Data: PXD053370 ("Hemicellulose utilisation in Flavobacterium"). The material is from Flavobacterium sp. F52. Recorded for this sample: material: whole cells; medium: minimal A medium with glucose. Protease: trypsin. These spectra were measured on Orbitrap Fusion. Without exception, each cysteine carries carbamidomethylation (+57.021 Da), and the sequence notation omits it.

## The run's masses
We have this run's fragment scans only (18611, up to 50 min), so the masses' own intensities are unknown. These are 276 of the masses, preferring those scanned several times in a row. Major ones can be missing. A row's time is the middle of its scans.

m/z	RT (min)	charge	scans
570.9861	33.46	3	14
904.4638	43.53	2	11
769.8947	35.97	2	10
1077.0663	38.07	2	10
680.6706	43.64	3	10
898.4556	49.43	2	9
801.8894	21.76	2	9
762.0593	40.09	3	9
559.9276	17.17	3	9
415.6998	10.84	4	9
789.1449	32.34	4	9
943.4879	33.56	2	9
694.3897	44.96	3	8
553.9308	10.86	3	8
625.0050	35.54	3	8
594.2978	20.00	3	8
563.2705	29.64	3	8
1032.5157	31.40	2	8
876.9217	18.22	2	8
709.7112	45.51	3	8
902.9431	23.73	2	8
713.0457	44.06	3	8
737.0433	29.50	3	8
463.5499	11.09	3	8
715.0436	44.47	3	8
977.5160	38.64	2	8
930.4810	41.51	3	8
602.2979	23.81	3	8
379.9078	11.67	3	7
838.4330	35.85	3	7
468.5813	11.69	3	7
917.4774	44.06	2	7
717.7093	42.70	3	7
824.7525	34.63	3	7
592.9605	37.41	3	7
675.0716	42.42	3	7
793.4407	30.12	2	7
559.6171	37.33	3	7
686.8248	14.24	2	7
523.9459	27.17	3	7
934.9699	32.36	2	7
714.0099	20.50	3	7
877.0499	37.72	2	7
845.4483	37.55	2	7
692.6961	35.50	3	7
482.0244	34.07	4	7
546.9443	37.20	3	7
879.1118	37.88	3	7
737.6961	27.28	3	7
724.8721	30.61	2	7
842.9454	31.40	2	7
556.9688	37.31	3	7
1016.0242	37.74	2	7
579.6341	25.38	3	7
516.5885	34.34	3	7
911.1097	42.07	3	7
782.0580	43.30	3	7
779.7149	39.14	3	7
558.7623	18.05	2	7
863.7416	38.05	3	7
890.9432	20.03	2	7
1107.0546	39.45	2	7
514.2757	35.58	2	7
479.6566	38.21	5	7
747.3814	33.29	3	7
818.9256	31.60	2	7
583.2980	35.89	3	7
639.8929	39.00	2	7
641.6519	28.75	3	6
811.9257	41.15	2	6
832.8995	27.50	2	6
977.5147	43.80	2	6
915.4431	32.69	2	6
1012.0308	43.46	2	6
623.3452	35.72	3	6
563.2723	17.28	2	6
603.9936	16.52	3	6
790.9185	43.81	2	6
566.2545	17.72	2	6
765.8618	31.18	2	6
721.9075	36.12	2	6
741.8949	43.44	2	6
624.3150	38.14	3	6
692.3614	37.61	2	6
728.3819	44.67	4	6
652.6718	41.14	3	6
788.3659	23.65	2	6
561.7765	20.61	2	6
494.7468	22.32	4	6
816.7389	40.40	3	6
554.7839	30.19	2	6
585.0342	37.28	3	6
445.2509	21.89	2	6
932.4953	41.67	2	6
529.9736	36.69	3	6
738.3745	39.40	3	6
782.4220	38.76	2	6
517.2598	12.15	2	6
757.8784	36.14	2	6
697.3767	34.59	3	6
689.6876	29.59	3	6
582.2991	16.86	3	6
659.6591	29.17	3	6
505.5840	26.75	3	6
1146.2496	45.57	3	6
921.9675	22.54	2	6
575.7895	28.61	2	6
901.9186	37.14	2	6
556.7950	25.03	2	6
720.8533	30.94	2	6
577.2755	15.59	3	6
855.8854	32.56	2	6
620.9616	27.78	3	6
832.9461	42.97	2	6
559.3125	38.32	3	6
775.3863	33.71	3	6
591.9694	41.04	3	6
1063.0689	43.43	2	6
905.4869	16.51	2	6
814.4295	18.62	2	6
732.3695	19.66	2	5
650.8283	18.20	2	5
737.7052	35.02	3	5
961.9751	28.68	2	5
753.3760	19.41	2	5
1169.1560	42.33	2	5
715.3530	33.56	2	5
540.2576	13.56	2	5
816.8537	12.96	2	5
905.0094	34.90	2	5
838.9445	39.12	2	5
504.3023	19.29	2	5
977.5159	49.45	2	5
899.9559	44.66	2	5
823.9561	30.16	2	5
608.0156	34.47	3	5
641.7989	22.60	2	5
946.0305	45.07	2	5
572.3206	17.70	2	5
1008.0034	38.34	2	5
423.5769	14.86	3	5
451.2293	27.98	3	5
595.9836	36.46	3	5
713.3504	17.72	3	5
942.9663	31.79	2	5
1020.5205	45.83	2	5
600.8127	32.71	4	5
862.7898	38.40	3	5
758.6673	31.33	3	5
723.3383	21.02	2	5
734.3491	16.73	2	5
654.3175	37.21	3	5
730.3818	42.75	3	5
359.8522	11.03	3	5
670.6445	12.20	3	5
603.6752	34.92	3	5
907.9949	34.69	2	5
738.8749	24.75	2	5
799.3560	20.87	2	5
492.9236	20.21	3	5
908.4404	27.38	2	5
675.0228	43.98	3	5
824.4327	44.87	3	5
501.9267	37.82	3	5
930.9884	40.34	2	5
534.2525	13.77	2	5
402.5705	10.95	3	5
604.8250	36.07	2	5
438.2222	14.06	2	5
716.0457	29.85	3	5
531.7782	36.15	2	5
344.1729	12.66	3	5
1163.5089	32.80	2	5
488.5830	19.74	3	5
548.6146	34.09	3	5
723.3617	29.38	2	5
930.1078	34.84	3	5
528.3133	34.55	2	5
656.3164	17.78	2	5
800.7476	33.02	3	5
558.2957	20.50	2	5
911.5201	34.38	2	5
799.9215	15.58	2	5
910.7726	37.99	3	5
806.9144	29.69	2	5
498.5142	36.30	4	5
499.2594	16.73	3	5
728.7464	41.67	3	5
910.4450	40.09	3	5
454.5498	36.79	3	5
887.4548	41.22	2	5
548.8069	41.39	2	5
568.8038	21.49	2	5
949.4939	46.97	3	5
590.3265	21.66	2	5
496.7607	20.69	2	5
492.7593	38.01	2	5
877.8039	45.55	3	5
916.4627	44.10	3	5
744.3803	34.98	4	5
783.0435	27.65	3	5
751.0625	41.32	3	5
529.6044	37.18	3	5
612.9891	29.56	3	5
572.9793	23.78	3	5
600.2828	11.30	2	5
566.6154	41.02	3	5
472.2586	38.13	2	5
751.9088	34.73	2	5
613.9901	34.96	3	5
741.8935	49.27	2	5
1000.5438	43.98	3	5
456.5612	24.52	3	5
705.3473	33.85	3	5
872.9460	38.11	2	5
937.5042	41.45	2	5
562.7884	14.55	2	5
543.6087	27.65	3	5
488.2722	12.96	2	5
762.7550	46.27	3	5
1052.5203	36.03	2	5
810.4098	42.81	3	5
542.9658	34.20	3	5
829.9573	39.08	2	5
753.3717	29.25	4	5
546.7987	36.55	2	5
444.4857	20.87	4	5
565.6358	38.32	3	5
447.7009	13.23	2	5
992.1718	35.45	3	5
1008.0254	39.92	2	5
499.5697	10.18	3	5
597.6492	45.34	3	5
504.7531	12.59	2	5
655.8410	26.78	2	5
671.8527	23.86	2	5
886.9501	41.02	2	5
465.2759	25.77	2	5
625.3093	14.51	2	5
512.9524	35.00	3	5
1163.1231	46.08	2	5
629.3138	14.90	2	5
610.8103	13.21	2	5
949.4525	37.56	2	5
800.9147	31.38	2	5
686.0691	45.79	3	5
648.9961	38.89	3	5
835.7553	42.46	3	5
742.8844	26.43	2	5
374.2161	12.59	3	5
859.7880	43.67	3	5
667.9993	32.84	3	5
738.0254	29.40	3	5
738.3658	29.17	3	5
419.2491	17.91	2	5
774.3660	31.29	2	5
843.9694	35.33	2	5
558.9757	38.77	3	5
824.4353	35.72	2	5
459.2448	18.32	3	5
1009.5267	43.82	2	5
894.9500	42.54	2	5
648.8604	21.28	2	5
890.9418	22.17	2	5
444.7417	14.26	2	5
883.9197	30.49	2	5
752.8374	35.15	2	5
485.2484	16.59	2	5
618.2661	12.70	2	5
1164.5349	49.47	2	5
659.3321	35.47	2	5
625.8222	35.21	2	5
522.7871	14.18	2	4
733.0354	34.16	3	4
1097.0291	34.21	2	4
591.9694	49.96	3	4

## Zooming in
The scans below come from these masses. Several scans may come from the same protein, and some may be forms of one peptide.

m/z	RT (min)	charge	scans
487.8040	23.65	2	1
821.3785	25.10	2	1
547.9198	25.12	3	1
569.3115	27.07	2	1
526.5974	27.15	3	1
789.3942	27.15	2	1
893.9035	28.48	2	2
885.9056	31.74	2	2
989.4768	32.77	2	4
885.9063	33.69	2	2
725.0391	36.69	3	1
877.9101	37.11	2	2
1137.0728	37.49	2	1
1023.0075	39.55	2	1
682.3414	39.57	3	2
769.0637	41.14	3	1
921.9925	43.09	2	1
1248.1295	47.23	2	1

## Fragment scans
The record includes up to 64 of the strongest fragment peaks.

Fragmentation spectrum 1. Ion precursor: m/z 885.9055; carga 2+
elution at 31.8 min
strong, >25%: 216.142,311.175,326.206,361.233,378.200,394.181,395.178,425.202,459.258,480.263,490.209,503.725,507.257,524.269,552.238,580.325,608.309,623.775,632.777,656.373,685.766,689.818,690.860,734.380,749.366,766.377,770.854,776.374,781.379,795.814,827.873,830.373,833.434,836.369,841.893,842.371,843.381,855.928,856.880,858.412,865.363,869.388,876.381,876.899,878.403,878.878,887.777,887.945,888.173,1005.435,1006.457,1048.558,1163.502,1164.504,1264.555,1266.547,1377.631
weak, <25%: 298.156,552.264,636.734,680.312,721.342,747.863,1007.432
Assignments: 378.20 is int. YLT, 394.18 is b3, 425.20 is y3, 507.26 is b4, 524.27 is y4, 608.31 is b5, 623.78 is y11-H2O++, 632.78 is y11++, 680.31 is y12-H2O++, 766.38 is b7, 770.85 is y13++, 836.37 is y14++, 842.37 is y7, 843.38 is y7 M+1, 876.90 is prec-H2O++, 1005.44 is y8, 1163.50 is y10, 1164.50 is y10 M+1, 1264.56 is y11, 1377.63 is y12
What it could be:
  VMYLTGTYGNM[Oxidation]VDYK 99%
From: Outer membrane protein assembly factor BamB (bamB_2, A0AAC9CZW7, Flavobacterium anhuiense)

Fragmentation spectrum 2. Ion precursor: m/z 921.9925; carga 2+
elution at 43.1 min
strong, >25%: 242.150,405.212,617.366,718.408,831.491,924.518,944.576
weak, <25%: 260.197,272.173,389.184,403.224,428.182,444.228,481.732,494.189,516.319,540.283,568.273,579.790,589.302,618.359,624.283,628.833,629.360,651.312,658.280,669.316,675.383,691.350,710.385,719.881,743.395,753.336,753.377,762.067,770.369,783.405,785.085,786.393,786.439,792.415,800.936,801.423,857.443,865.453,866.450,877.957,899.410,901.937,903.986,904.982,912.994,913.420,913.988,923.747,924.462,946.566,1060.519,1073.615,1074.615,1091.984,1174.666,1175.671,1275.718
Assignments: 242.15 is b2, 403.22 is y3, 405.21 is b3, 428.18 is int. YYT, 516.32 is y4, 540.28 is a4, 568.27 is b4, 617.37 is y5, 629.36 is y11-H2O++, 651.31 is b5-H2O, 669.32 is b5, 718.41 is y6, 719.88 is y12++, 753.34 is b6-NH3, 770.37 is b6, 792.42 is y13-H2O++, 801.42 is y13++, 831.49 is y7, 865.45 is y14++, 899.41 is b7, 912.99 is prec-H2O++, 944.58 is y8, 1073.62 is y9, 1074.62 is y9 M+1, 1174.67 is y10, 1175.67 is y10 M+1, 1275.72 is y11
What it could be:
  LQYYTTELLTTIVER 99%
From: Holliday junction branch migration complex subunit RuvB (ruvB, A0A444VUT5, Flavobacterium anhuiense)

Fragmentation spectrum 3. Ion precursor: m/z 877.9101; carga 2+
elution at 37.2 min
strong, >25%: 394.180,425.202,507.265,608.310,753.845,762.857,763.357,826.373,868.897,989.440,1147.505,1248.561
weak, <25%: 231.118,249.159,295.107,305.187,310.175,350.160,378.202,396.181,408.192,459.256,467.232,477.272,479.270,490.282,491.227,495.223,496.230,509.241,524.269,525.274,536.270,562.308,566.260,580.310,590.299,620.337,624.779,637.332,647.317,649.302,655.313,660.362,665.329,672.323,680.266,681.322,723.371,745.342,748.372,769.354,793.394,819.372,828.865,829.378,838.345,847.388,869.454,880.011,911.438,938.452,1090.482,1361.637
Compared with scan 1, the neutral mass is about 15.99 Da lighter. Recurring here: that scan's b3, b4, b5, y3 and y4. Moved by the same mass, divided by the ion's charge: scan 1's y7 to 826.37, y8 to 989.44, y10 to 1147.51, y11 to 1248.56, y11++ to 624.78.
Assignments: 231.12 is b2, 310.18 is y2, 378.20 is int. YLT, 394.18 is b3, 408.19 is int. MYL, 425.20 is y3, 479.27 is a4, 495.22 is y8++, 507.27 is b4, 509.24 is int. MYLT, 524.27 is y4, 590.30 is b5-H2O, 608.31 is b5, 624.78 is y11++, 647.32 is b6-H2O, 655.31 is y5, 665.33 is b6, 672.32 is y12-H2O++, 681.32 is y12++, 748.37 is b7-H2O, 753.85 is y13-H2O++, 762.86 is y13++, 763.36 is y13++ M+1, 769.35 is y6, 819.37 is y14-H2O++, 826.37 is y7, 868.90 is prec-H2O++, 911.44 is b8-H2O, 989.44 is y8, 1090.48 is y9, 1147.51 is y10, 1248.56 is y11, 1361.64 is y12
What it could be:
  VMYLTGTYGNMVDYK 99%
From: Outer membrane protein assembly factor BamB (bamB_2, A0AAC9CZW7, Flavobacterium anhuiense)

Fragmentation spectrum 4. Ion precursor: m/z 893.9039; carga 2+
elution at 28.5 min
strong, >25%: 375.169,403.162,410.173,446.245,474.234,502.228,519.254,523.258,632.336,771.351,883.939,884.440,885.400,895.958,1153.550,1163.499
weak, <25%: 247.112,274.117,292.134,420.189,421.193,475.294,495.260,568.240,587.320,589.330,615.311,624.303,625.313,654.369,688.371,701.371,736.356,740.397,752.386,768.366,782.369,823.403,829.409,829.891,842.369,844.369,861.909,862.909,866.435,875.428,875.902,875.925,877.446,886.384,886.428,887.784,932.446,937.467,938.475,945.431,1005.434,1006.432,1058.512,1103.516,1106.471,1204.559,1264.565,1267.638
Compared with scan 1, this peptide measures about 16.00 Da heavier. Shared peaks include scan 1's y7, y8, y10 and y11. Shifted by that mass, divided by the ion's charge: that scan's b3 to 410.17, b4 to 523.26, b5 to 624.30, b7 to 782.37, y14++ to 844.37.
Assignments: 247.11 is b2, 410.17 is b3, 495.26 is a4, 523.26 is b4, 624.30 is b5, 782.37 is b7, 842.37 is y7, 844.37 is y14++, 861.91 is prec-CH4SO++, 885.40 is prec-NH3++, 945.43 is b8, 1005.43 is y8, 1106.47 is y9, 1163.50 is y10, 1264.57 is y11
What it could be:
  VM[Oxidation]YLTGTYGNM[Oxidation]VDYK 99%
From: Outer membrane protein assembly factor BamB (bamB_2, A0AAC9CZW7, Flavobacterium anhuiense)

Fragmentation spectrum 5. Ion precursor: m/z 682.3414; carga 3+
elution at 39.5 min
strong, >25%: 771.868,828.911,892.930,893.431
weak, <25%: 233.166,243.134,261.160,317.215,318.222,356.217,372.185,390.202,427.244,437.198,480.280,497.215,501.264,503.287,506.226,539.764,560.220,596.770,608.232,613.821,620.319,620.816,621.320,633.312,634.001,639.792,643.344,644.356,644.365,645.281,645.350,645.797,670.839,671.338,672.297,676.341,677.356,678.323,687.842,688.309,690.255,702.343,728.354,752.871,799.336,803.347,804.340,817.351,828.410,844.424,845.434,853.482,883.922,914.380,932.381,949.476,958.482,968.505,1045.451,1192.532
Assignments: 233.17 is a2, 243.13 is int. IE, 261.16 is b2, 317.22 is y3, 356.22 is int. IEI, 390.20 is b3, 427.24 is y7++, 480.28 is y4, 503.29 is b4, 596.77 is b10++, 643.34 is y5, 670.84 is y11++, 671.34 is y11++ M+1, 676.34 is prec-H2O+++, 728.35 is y12++, 771.87 is y13++, 828.41 is y14++, 828.91 is y14++ M+1, 853.48 is y7, 883.92 is y15-H2O++, 892.93 is y15++, 893.43 is y15++ M+1, 949.48 is y16++, 968.51 is y8, 1192.53 is b10
What it could be:
  FIEISDDKEDPIYYLGK 99%
From: Outer membrane protein assembly factor BamB (bamB_2, A0AAC9CZW7, Flavobacterium anhuiense)

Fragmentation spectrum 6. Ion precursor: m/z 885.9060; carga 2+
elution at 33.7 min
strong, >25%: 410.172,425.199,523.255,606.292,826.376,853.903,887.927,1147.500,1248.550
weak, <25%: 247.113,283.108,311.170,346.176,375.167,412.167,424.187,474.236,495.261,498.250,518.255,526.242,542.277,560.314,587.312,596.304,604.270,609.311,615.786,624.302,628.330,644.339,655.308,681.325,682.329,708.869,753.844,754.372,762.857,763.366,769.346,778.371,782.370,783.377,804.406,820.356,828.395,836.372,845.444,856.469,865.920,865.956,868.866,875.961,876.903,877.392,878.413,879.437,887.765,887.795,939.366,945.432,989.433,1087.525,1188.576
Against scan 4, this peptide measures about 16.00 Da lighter. Shared peaks include scan 4's b3, b4, b5, b7 and b8. Moved by the same mass, divided by the ion's charge: that scan's y7 to 826.38, y8 to 989.43, y10 to 1147.50, y11 to 1248.55, y14++ to 836.37.
Assignments: 346.18 is b3-CH4SO, 410.17 is b3, 424.19 is int. M[Oxidation]YL, 425.20 is y3, 495.26 is a4, 523.26 is b4, 596.30 is a5, 606.29 is b5-H2O, 624.30 is b5, 655.31 is y5, 681.33 is b6, 753.84 is y13-H2O++, 754.37 is a7, 762.86 is y13++, 769.35 is y6, 782.37 is b7, 826.38 is y7, 836.37 is y14++, 853.90 is prec-CH4SO++, 876.90 is prec-H2O++, 877.39 is prec-NH3++, 945.43 is b8, 989.43 is y8, 1147.50 is y10, 1248.55 is y11
What it could be:
  VM[Oxidation]YLTGTYGNMVDYK 99%
From: Outer membrane protein assembly factor BamB (bamB_2, A0AAC9CZW7, Flavobacterium anhuiense)

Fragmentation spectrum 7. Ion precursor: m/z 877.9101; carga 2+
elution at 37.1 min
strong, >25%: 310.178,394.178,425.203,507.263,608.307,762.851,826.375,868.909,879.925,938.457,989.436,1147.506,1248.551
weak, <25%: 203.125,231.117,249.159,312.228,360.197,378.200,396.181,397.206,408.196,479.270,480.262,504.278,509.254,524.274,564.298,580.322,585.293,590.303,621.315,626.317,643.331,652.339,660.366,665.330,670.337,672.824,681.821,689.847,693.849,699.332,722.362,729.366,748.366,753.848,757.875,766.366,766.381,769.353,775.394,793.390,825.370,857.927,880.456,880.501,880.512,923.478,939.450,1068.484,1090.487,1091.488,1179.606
Same precursor as scan 3 and at about the same time. Recurring here: that scan's y4, y6, y7, y8, y9, y10, y11 and y13++.
Assignments: 203.13 is a2, 231.12 is b2, 310.18 is y2, 378.20 is int. YLT, 394.18 is b3, 408.20 is int. MYL, 425.20 is y3, 479.27 is a4, 507.26 is b4, 524.27 is y4, 590.30 is b5-H2O, 608.31 is b5, 665.33 is b6, 748.37 is b7-H2O, 753.85 is y13-H2O++, 762.85 is y13++, 766.38 is b7, 769.35 is y6, 826.38 is y7, 868.91 is prec-H2O++, 989.44 is y8, 1090.49 is y9, 1091.49 is y9 M+1, 1147.51 is y10, 1248.55 is y11
What it could be:
  VMYLTGTYGNMVDYK 99%
From: Outer membrane protein assembly factor BamB (bamB_2, A0AAC9CZW7, Flavobacterium anhuiense)

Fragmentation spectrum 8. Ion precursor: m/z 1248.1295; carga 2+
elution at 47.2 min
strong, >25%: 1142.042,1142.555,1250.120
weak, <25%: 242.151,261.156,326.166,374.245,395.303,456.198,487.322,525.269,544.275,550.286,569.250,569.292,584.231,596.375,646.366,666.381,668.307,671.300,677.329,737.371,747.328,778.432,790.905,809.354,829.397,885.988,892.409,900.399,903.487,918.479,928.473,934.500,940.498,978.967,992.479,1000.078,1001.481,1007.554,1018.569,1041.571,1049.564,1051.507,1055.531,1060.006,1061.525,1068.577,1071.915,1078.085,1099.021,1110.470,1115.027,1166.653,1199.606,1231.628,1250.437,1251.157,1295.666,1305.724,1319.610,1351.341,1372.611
Assignments: 261.16 is y2, 374.25 is y3, 487.32 is y4, 666.38 is b6, 928.47 is b8, 992.48 is y8, 1041.57 is b9, 1142.04 is y19++
What it could be:
  VIPIDQDFLYVAENEMMLINK 90%
From: Outer membrane protein assembly factor BamB (bamB_2, A0AAC9CZW7, Flavobacterium anhuiense)

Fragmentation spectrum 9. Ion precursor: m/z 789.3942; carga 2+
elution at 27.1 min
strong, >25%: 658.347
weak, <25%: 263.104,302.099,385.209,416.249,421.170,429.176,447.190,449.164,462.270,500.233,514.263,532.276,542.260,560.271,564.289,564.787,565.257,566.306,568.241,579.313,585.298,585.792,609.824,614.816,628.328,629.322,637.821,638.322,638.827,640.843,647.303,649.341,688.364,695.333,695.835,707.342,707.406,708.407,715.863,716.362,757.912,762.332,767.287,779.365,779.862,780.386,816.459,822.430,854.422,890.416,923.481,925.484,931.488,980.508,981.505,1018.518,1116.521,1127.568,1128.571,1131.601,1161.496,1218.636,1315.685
Assignments: 263.10 is b2, 385.21 is int. PSIS, 429.18 is b4-H2O, 447.19 is b4, 462.27 is y4, 500.23 is int. PSISD, 532.28 is a5, 542.26 is b5-H2O, 560.27 is b5, 566.31 is y10++, 609.82 is y11++, 628.33 is int. PSISDK, 647.30 is b6, 649.34 is y12-H2O++, 658.35 is y12++, 688.36 is y6, 707.34 is b13-H2O++, 715.86 is y13++, 716.36 is y13++ M+1, 762.33 is b7, 780.39 is prec-H2O++, 816.46 is y7, 890.42 is b8, 931.49 is y8, 1018.52 is y9, 1116.52 is b10, 1131.60 is y10, 1218.64 is y11, 1315.69 is y12
What it could be:
  FDPSISDKPEPFAK 99%
From: Outer membrane protein assembly factor BamB (bamB_2, A0AAC9CZW7, Flavobacterium anhuiense)
Apparently also in the isolation window: ADDFFGTDKFPTSK (2+, m/z 788.37): 302.10 is b3, 449.16 is b4, 579.31 is y5, 707.41 is y6, 822.43 is y7, 923.48 is y8, 980.51 is y9, 1127.57 is y10

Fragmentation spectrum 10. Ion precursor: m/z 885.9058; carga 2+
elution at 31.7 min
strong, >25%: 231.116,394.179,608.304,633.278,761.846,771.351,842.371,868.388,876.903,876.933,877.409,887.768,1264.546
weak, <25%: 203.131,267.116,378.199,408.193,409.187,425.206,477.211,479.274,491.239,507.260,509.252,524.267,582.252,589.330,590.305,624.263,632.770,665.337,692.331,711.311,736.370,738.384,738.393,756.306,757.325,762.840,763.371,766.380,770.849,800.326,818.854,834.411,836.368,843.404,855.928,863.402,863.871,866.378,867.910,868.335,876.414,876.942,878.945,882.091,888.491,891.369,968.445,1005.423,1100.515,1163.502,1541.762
Same precursor as scan 1 and at about the same time. Recurring here: that scan's y4, y7, y8, y10, y11, y11++, y13++ and y14++.
Assignments: 231.12 is b2, 378.20 is int. YLT, 394.18 is b3, 408.19 is int. MYL, 425.21 is y3, 507.26 is b4, 524.27 is y4, 582.25 is y10++, 590.31 is b5-H2O, 608.30 is b5, 624.26 is y11-NH3++, 632.77 is y11++, 665.34 is b6, 738.38 is a7, 761.85 is y13-H2O++, 766.38 is b7, 770.85 is y13++, 836.37 is y14++, 842.37 is y7, 876.90 is prec-H2O++, 877.41 is prec-NH3++, 968.45 is b9-H2O, 1005.42 is y8, 1100.52 is b10, 1163.50 is y10, 1264.55 is y11
What it could be:
  VMYLTGTYGNM[Oxidation]VDYK 99%
From: Outer membrane protein assembly factor BamB (bamB_2, A0AAC9CZW7, Flavobacterium anhuiense)

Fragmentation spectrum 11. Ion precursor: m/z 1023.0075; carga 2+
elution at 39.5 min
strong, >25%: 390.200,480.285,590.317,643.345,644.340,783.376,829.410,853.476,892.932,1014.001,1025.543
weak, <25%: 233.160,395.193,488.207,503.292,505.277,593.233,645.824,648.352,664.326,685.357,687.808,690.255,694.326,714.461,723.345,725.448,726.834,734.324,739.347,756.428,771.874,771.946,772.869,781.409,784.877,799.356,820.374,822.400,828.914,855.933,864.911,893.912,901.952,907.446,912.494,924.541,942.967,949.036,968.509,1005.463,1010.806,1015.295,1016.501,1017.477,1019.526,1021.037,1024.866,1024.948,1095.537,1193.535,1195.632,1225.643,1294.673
Same neutral mass as scan 5, at another charge and at about the same time. Shared peaks include scan 5's b3, b4, y4, y5, y7, y8, y13++ and y15++.
Assignments: 390.20 is b3, 480.29 is y4, 503.29 is b4, 590.32 is b5, 643.35 is y5, 756.43 is y6, 771.87 is y13++, 783.38 is b13++, 820.37 is b7, 853.48 is y7, 864.91 is b14++, 892.93 is y15++, 968.51 is y8, 1014.00 is prec-H2O++, 1225.64 is y10
What it could be:
  FIEISDDKEDPIYYLGK 99%
From: Outer membrane protein assembly factor BamB (bamB_2, A0AAC9CZW7, Flavobacterium anhuiense)

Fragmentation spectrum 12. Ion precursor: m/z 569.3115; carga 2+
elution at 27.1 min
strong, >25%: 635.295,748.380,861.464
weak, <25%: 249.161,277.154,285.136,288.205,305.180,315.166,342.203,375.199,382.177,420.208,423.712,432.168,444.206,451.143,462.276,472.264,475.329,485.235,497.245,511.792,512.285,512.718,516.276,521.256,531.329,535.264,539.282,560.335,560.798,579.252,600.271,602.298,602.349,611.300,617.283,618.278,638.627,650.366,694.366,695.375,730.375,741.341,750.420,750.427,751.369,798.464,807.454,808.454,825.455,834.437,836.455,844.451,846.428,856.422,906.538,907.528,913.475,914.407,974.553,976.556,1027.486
Assignments: 249.16 is a2, 277.15 is b2, 305.18 is y3, 420.21 is y4, 432.17 is int. NTDT, 444.21 is int. INTD, 521.26 is y5, 560.80 is prec-NH3++, 617.28 is y6-H2O, 635.30 is y6, 730.38 is y7-H2O, 748.38 is y7, 861.46 is y8, 974.55 is y9
What it could be:
  YLIINTDTGK 99%
From: Outer membrane protein assembly factor BamB (bamB_2, A0AAC9CZW7, Flavobacterium anhuiense)

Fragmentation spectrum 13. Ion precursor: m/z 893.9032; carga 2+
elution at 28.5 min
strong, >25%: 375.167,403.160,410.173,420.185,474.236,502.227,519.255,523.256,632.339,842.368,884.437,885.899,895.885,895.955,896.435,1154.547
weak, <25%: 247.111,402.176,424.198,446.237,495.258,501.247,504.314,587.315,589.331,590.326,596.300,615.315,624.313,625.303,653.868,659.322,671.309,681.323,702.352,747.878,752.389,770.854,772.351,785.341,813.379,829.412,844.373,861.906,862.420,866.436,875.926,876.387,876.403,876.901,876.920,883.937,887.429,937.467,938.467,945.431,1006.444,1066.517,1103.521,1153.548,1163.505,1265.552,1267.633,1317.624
The same precursor as scan 4 and at about the same time. Recurring here: that scan's b2, b3, b4, b5, b8, y7, y10 and y14++.
Assignments: 247.11 is b2, 410.17 is b3, 523.26 is b4, 624.31 is b5, 671.31 is y5, 681.32 is b6, 770.85 is y13++, 785.34 is y6, 842.37 is y7, 844.37 is y14++, 861.91 is prec-CH4SO++, 945.43 is b8, 1163.51 is y10
What it could be:
  VM[Oxidation]YLTGTYGNM[Oxidation]VDYK 99%
From: Outer membrane protein assembly factor BamB (bamB_2, A0AAC9CZW7, Flavobacterium anhuiense)

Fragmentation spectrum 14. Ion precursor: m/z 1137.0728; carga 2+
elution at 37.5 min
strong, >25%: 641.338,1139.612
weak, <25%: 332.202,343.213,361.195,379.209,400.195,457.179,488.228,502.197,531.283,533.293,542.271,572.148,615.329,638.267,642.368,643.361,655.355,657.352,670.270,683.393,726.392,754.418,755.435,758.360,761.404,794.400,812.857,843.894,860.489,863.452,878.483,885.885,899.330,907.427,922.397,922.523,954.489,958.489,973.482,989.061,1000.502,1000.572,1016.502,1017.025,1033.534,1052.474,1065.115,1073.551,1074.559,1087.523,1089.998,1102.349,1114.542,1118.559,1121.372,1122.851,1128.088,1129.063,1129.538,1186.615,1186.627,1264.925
Assignments: 361.20 is b3-H2O, 379.21 is b3, 400.20 is int. HYV, 533.29 is y5, 542.27 is b4, 615.33 is y6-NH3, 641.34 is b5, 670.27 is int. PNDEVD, 754.42 is b6, 761.40 is y7, 954.49 is b8-H2O, 1016.50 is y18++, 1073.55 is b9, 1087.52 is y10, 1186.63 is b10
What it could be:
  IQHYVLSMTIPNDEVDAVTK 90%
From: SnoaL-like domain-containing protein (BB050_01286, A0AAC9CYB3, Flavobacterium anhuiense)

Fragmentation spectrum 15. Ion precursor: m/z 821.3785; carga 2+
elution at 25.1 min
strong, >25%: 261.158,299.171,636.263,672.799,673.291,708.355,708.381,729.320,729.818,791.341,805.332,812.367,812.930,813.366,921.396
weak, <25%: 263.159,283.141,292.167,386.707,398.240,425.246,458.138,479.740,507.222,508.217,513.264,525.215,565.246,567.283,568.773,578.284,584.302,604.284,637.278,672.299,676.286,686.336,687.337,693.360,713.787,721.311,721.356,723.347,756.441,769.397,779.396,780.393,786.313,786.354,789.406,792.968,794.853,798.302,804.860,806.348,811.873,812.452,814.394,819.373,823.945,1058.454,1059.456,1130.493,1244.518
Assignments: 261.16 is y2, 299.17 is b3, 398.24 is b4, 507.22 is y4, 513.26 is b5, 565.25 is y10++, 567.28 is b6-NH3, 584.30 is b6, 636.26 is y5, 672.30 is y12++, 672.80 is y12++ M+1, 721.36 is b7, 729.32 is y13++, 729.82 is y13++ M+1, 812.37 is prec-H2O++, 921.40 is y8, 1058.45 is y9, 1244.52 is y11
What it could be:
  ALNVDAHGLDEMDNK 99%
From: Holliday junction branch migration complex subunit RuvB (ruvB, A0A444VUT5, Flavobacterium anhuiense)

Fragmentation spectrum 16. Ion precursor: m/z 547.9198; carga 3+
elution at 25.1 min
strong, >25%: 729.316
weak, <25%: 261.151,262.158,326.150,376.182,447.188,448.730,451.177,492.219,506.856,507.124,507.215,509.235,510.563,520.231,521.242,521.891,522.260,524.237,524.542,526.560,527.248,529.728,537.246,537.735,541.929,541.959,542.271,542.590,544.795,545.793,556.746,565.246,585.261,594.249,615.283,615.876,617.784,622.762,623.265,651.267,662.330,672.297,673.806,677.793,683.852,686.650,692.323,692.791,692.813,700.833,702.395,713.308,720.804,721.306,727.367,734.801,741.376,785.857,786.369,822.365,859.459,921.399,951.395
Same neutral mass as scan 15, in a different charge state and at about the same time. The peaks in common include that scan's y2, y4, y8, y10++, y12++ and y13++.
Assignments: 261.15 is y2, 376.18 is y3, 507.22 is y4, 524.24 is y14+++, 529.73 is y9++, 565.25 is y10++, 622.76 is y11++, 623.27 is y11++ M+1, 672.30 is y12++, 720.80 is y13-NH3++, 721.31 is y13-NH3++ M+1, 729.32 is y13++, 785.86 is y14++, 921.40 is y8
What it could be:
  ALNVDAHGLDEMDNK 99%
From: Holliday junction branch migration complex subunit RuvB (ruvB, A0A444VUT5, Flavobacterium anhuiense)

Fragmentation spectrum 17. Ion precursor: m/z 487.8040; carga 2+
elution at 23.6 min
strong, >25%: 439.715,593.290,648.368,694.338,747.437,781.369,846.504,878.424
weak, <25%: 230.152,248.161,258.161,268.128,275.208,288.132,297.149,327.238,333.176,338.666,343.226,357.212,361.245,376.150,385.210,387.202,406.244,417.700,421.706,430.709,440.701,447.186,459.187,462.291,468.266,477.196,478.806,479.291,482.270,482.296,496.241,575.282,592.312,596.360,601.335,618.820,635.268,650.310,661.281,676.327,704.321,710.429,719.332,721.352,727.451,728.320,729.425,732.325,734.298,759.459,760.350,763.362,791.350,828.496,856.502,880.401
Assignments: 230.15 is y2-H2O, 248.16 is y2, 327.24 is b3, 361.25 is y3, 387.20 is int. VWT, 462.29 is y4, 479.29 is prec-NH3++, 596.36 is b5-H2O, 648.37 is y5, 727.45 is b6, 729.43 is y6-H2O, 747.44 is y6, 828.50 is b7, 846.50 is y7
What it could be:
  KVVWTLTK 99%
From: Outer membrane protein assembly factor BamB (bamB_2, A0AAC9CZW7, Flavobacterium anhuiense)

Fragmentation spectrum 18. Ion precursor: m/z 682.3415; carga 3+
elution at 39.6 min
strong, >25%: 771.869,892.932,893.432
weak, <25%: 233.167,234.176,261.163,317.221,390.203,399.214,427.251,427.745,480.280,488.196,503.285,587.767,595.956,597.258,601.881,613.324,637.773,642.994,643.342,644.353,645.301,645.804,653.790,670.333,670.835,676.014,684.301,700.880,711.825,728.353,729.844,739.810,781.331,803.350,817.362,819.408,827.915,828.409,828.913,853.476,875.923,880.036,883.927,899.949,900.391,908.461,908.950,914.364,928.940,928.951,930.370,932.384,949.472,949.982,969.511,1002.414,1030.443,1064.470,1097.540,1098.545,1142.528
The same precursor as scan 5 and at about the same time. Recurring here: scan 5's y7, y7++, y11++, y12++, y13++, y14++, y15++ and y16++.
Assignments: 233.17 is a2, 261.16 is b2, 317.22 is y3, 390.20 is b3, 427.25 is y7++, 480.28 is y4, 488.20 is int. DDKE, 503.29 is b4, 587.77 is b10-H2O++, 613.32 is y10++, 643.34 is y5, 645.30 is b11++, 645.80 is b11++ M+1, 670.84 is y11++, 728.35 is y12++, 771.87 is y13++, 819.41 is y14-H2O++, 828.41 is y14++, 828.91 is y14++ M+1, 853.48 is y7, 883.93 is y15-H2O++, 892.93 is y15++, 893.43 is y15++ M+1, 949.47 is y16++, 1097.54 is y9
What it could be:
  FIEISDDKEDPIYYLGK 99%
From: Outer membrane protein assembly factor BamB (bamB_2, A0AAC9CZW7, Flavobacterium anhuiense)

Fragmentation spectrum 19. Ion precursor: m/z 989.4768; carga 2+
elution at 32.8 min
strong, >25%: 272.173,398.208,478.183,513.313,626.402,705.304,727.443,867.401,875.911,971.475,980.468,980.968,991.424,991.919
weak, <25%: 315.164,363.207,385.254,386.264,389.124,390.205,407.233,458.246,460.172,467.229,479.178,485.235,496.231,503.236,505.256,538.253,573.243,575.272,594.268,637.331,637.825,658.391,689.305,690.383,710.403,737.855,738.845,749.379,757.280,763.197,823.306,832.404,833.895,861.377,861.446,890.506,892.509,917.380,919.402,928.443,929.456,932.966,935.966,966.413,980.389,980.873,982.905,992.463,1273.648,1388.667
Assignments: 272.17 is y2, 315.16 is b3, 385.25 is y3, 398.21 is b4-H2O, 485.24 is b5-H2O, 503.24 is b5, 513.31 is y4, 573.24 is b6-NH3, 626.40 is y5, 637.33 is y11++, 705.30 is b7, 727.44 is y6, 832.40 is y15++, 867.40 is y16-NH3++, 875.91 is y16++, 890.51 is y7, 917.38 is b9, 980.47 is prec-H2O++, 980.97 is prec-NH3++, 1273.65 is y11, 1388.67 is y12
What it could be:
  NISTSSDPDGNYTLQLPR 99%

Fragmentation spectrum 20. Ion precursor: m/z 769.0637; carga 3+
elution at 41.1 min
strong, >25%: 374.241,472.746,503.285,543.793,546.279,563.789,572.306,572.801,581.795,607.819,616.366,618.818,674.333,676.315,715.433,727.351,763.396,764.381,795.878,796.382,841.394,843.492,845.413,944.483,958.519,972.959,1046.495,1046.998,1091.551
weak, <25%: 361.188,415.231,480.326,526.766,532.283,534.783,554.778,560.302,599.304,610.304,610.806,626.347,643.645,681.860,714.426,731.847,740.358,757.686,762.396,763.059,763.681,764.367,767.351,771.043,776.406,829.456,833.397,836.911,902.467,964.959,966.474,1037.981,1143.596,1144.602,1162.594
Assignments: 374.24 is y3, 415.23 is b7++, 472.75 is b8++, 480.33 is b4, 503.29 is y4, 534.78 is y9-H2O++, 543.79 is y9++, 546.28 is b9++, 563.79 is y10-NH3++, 572.31 is y10++, 572.80 is b10-H2O++, 581.80 is b10++, 599.30 is y11-NH3++, 607.82 is y11++, 610.30 is b11++, 610.81 is b11++ M+1, 616.37 is y5, 674.33 is b12++, 714.43 is b6, 715.43 is y6, 731.85 is b13++, 763.06 is prec-H2O+++, 763.40 is prec-NH3+++, 795.88 is b14++, 796.38 is y14++, 829.46 is b7, 836.91 is b15-NH3++, 843.49 is y7, 845.41 is b15++, 944.48 is b8, 958.52 is y8, 966.47 is b17++, 1091.55 is b9, 1143.60 is y10, 1144.60 is y10 M+1, 1162.59 is b10
What it could be:
  LRPLSFDDFAGQDQVLENLK 99%
From: Holliday junction branch migration complex subunit RuvB (ruvB, A0A444VUT5, Flavobacterium anhuiense)

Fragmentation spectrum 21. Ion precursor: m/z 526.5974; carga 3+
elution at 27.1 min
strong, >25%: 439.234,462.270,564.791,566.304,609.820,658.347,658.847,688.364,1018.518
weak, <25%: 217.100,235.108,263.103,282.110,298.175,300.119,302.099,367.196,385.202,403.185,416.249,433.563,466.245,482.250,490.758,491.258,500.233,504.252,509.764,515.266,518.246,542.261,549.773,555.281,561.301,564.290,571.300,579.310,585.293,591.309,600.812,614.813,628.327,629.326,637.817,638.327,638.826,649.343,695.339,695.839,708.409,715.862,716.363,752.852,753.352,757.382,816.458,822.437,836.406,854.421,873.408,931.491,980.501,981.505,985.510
Same neutral mass as scan 9, at another charge and at about the same time. Recurring here: that scan's y6, y7, y8, y9, y10++, y11++, y12++ and y13++.
Assignments: 235.11 is a2, 263.10 is b2, 282.11 is int. DPS-H2O, 298.18 is int. PSI, 300.12 is int. DPS, 439.23 is y12+++, 462.27 is y4, 466.25 is y8++, 500.23 is int. PSISD, 509.76 is y9++, 542.26 is b5-H2O, 566.30 is y10++, 591.31 is y5, 600.81 is y11-H2O++, 609.82 is y11++, 628.33 is int. PSISDK, 649.34 is y12-H2O++, 658.35 is y12++, 658.85 is y12++ M+1, 688.36 is y6, 715.86 is y13++, 716.36 is y13++ M+1, 816.46 is y7, 931.49 is y8, 1018.52 is y9
What it could be:
  FDPSISDKPEPFAK 99%
From: Outer membrane protein assembly factor BamB (bamB_2, A0AAC9CZW7, Flavobacterium anhuiense)
Apparently also in the isolation window: ADDFFGTDKFPTSK (3+, m/z 525.91): 302.10 is b3, 579.31 is y5, 822.44 is y7, 980.50 is y9

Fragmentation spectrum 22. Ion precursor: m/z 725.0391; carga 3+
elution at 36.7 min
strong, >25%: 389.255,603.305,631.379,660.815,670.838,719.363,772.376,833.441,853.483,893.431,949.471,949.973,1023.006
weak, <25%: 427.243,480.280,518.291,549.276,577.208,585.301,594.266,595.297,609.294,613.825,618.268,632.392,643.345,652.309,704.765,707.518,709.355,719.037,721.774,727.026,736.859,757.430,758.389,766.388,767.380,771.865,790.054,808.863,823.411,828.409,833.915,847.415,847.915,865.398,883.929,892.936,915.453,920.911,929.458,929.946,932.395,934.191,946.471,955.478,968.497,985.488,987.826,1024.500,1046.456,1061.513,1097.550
Compared with scan 18, the neutral mass is about 128.09 Da heavier. The peaks in common include scan 18's y7, y7++, y9, y11++, y13++, y14++, y15++ and y16++. Moved by the same mass: that scan's b2 to 389.26 (b3 here), b3 to 518.29 (b4 here), b4 to 631.38 (b5 here).
Assignments: 389.26 is b3, 427.24 is y7++, 480.28 is y4, 518.29 is b4, 549.28 is y9++, 603.31 is b10++, 631.38 is b5, 643.35 is y5, 652.31 is b11-NH3++, 660.82 is b11++, 670.84 is y11++, 719.04 is prec-H2O+++, 719.36 is prec-NH3+++, 771.87 is y13++, 828.41 is y14++, 833.44 is b7, 847.42 is b14++, 847.92 is b14++ M+1, 853.48 is y7, 883.93 is y15-H2O++, 892.94 is y15++, 893.43 is y15++ M+1, 949.47 is y16++, 949.97 is y16++ M+1, 968.50 is y8, 985.49 is b16++, 1023.01 is y17++, 1097.55 is y9
What it could be:
  KFIEISDDKEDPIYYLGK 99%
From: Outer membrane protein assembly factor BamB (bamB_2, A0AAC9CZW7, Flavobacterium anhuiense)

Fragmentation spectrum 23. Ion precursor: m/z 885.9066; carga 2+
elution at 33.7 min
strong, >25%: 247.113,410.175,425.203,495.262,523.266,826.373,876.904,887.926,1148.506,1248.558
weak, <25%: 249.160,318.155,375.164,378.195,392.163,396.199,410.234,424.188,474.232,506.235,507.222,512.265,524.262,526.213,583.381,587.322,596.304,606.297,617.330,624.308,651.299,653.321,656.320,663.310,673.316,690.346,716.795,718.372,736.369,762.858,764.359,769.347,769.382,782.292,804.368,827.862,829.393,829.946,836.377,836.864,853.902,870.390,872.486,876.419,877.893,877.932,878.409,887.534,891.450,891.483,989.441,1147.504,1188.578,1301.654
The same precursor as scan 6 and at about the same time. Shared peaks include that scan's y3, y6, y7, y8, y10, y11, y13++ and y14++.
Assignments: 247.11 is b2, 392.16 is b3-H2O, 410.18 is b3, 424.19 is int. M[Oxidation]YL, 425.20 is y3, 495.26 is a4, 523.27 is b4, 524.26 is y4, 606.30 is b5-H2O, 617.33 is b6-CH4SO, 624.31 is b5, 663.31 is b6-H2O, 718.37 is b7-CH4SO, 762.86 is y13++, 764.36 is b7-H2O, 769.35 is y6, 826.37 is y7, 827.86 is y14-NH3++, 836.38 is y14++, 876.90 is prec-H2O++, 989.44 is y8, 1147.50 is y10, 1248.56 is y11
What it could be:
  VM[Oxidation]YLTGTYGNMVDYK 99%
From: Outer membrane protein assembly factor BamB (bamB_2, A0AAC9CZW7, Flavobacterium anhuiense)

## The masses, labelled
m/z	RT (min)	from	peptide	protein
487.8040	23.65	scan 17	KVVWTLTK	Outer membrane protein assembly factor BamB (A0AAC9CZW7)
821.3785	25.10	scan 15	ALNVDAHGLDEMDNK	ruvB
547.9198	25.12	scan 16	ALNVDAHGLDEMDNK	ruvB
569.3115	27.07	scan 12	YLIINTDTGK	Outer membrane protein assembly factor BamB (A0AAC9CZW7)
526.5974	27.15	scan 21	FDPSISDKPEPFAK	Outer membrane protein assembly factor BamB (A0AAC9CZW7)
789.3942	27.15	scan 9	FDPSISDKPEPFAK	Outer membrane protein assembly factor BamB (A0AAC9CZW7)
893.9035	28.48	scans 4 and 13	VM[Oxidation]YLTGTYGNM[Oxidation]VDYK	Outer membrane protein assembly factor BamB (A0AAC9CZW7)
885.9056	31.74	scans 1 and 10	VMYLTGTYGNM[Oxidation]VDYK	Outer membrane protein assembly factor BamB (A0AAC9CZW7)
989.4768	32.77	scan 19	NISTSSDPDGNYTLQLPR	-
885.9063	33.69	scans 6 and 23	VM[Oxidation]YLTGTYGNMVDYK	Outer membrane protein assembly factor BamB (A0AAC9CZW7)
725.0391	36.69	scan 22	KFIEISDDKEDPIYYLGK	Outer membrane protein assembly factor BamB (A0AAC9CZW7)
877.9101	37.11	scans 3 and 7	VMYLTGTYGNMVDYK	Outer membrane protein assembly factor BamB (A0AAC9CZW7)
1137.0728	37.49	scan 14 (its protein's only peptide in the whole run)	IQHYVLSMTIPNDEVDAVTK	SnoaL-like domain-containing protein (A0AAC9CYB3) (rests on one peptide)
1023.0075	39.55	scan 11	FIEISDDKEDPIYYLGK	Outer membrane protein assembly factor BamB (A0AAC9CZW7)
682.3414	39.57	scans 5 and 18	FIEISDDKEDPIYYLGK	Outer membrane protein assembly factor BamB (A0AAC9CZW7)
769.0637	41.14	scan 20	LRPLSFDDFAGQDQVLENLK	ruvB
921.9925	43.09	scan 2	LQYYTTELLTTIVER	ruvB
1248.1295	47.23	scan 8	VIPIDQDFLYVAENEMMLINK	Outer membrane protein assembly factor BamB (A0AAC9CZW7)

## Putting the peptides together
- Scans 1, 3, 4, 5, 6, 7, 8, 9, 10, 11, 12, 13, 17, 18, 21, 22 and 23: 7 peptides of Outer membrane protein assembly factor BamB (bamB_2, A0AAC9CZW7, Flavobacterium anhuiense). These scans cover residues 63-70, 114-123, 318-338, 346-363, 368-382 and 422-435 of its 632 residues.
- Scans 2, 15, 16 and 20: 3 peptides of Holliday junction branch migration complex subunit RuvB (ruvB, A0A444VUT5, Flavobacterium anhuiense). These scans cover residues 23-42, 181-195 and 253-267 of its 340 residues.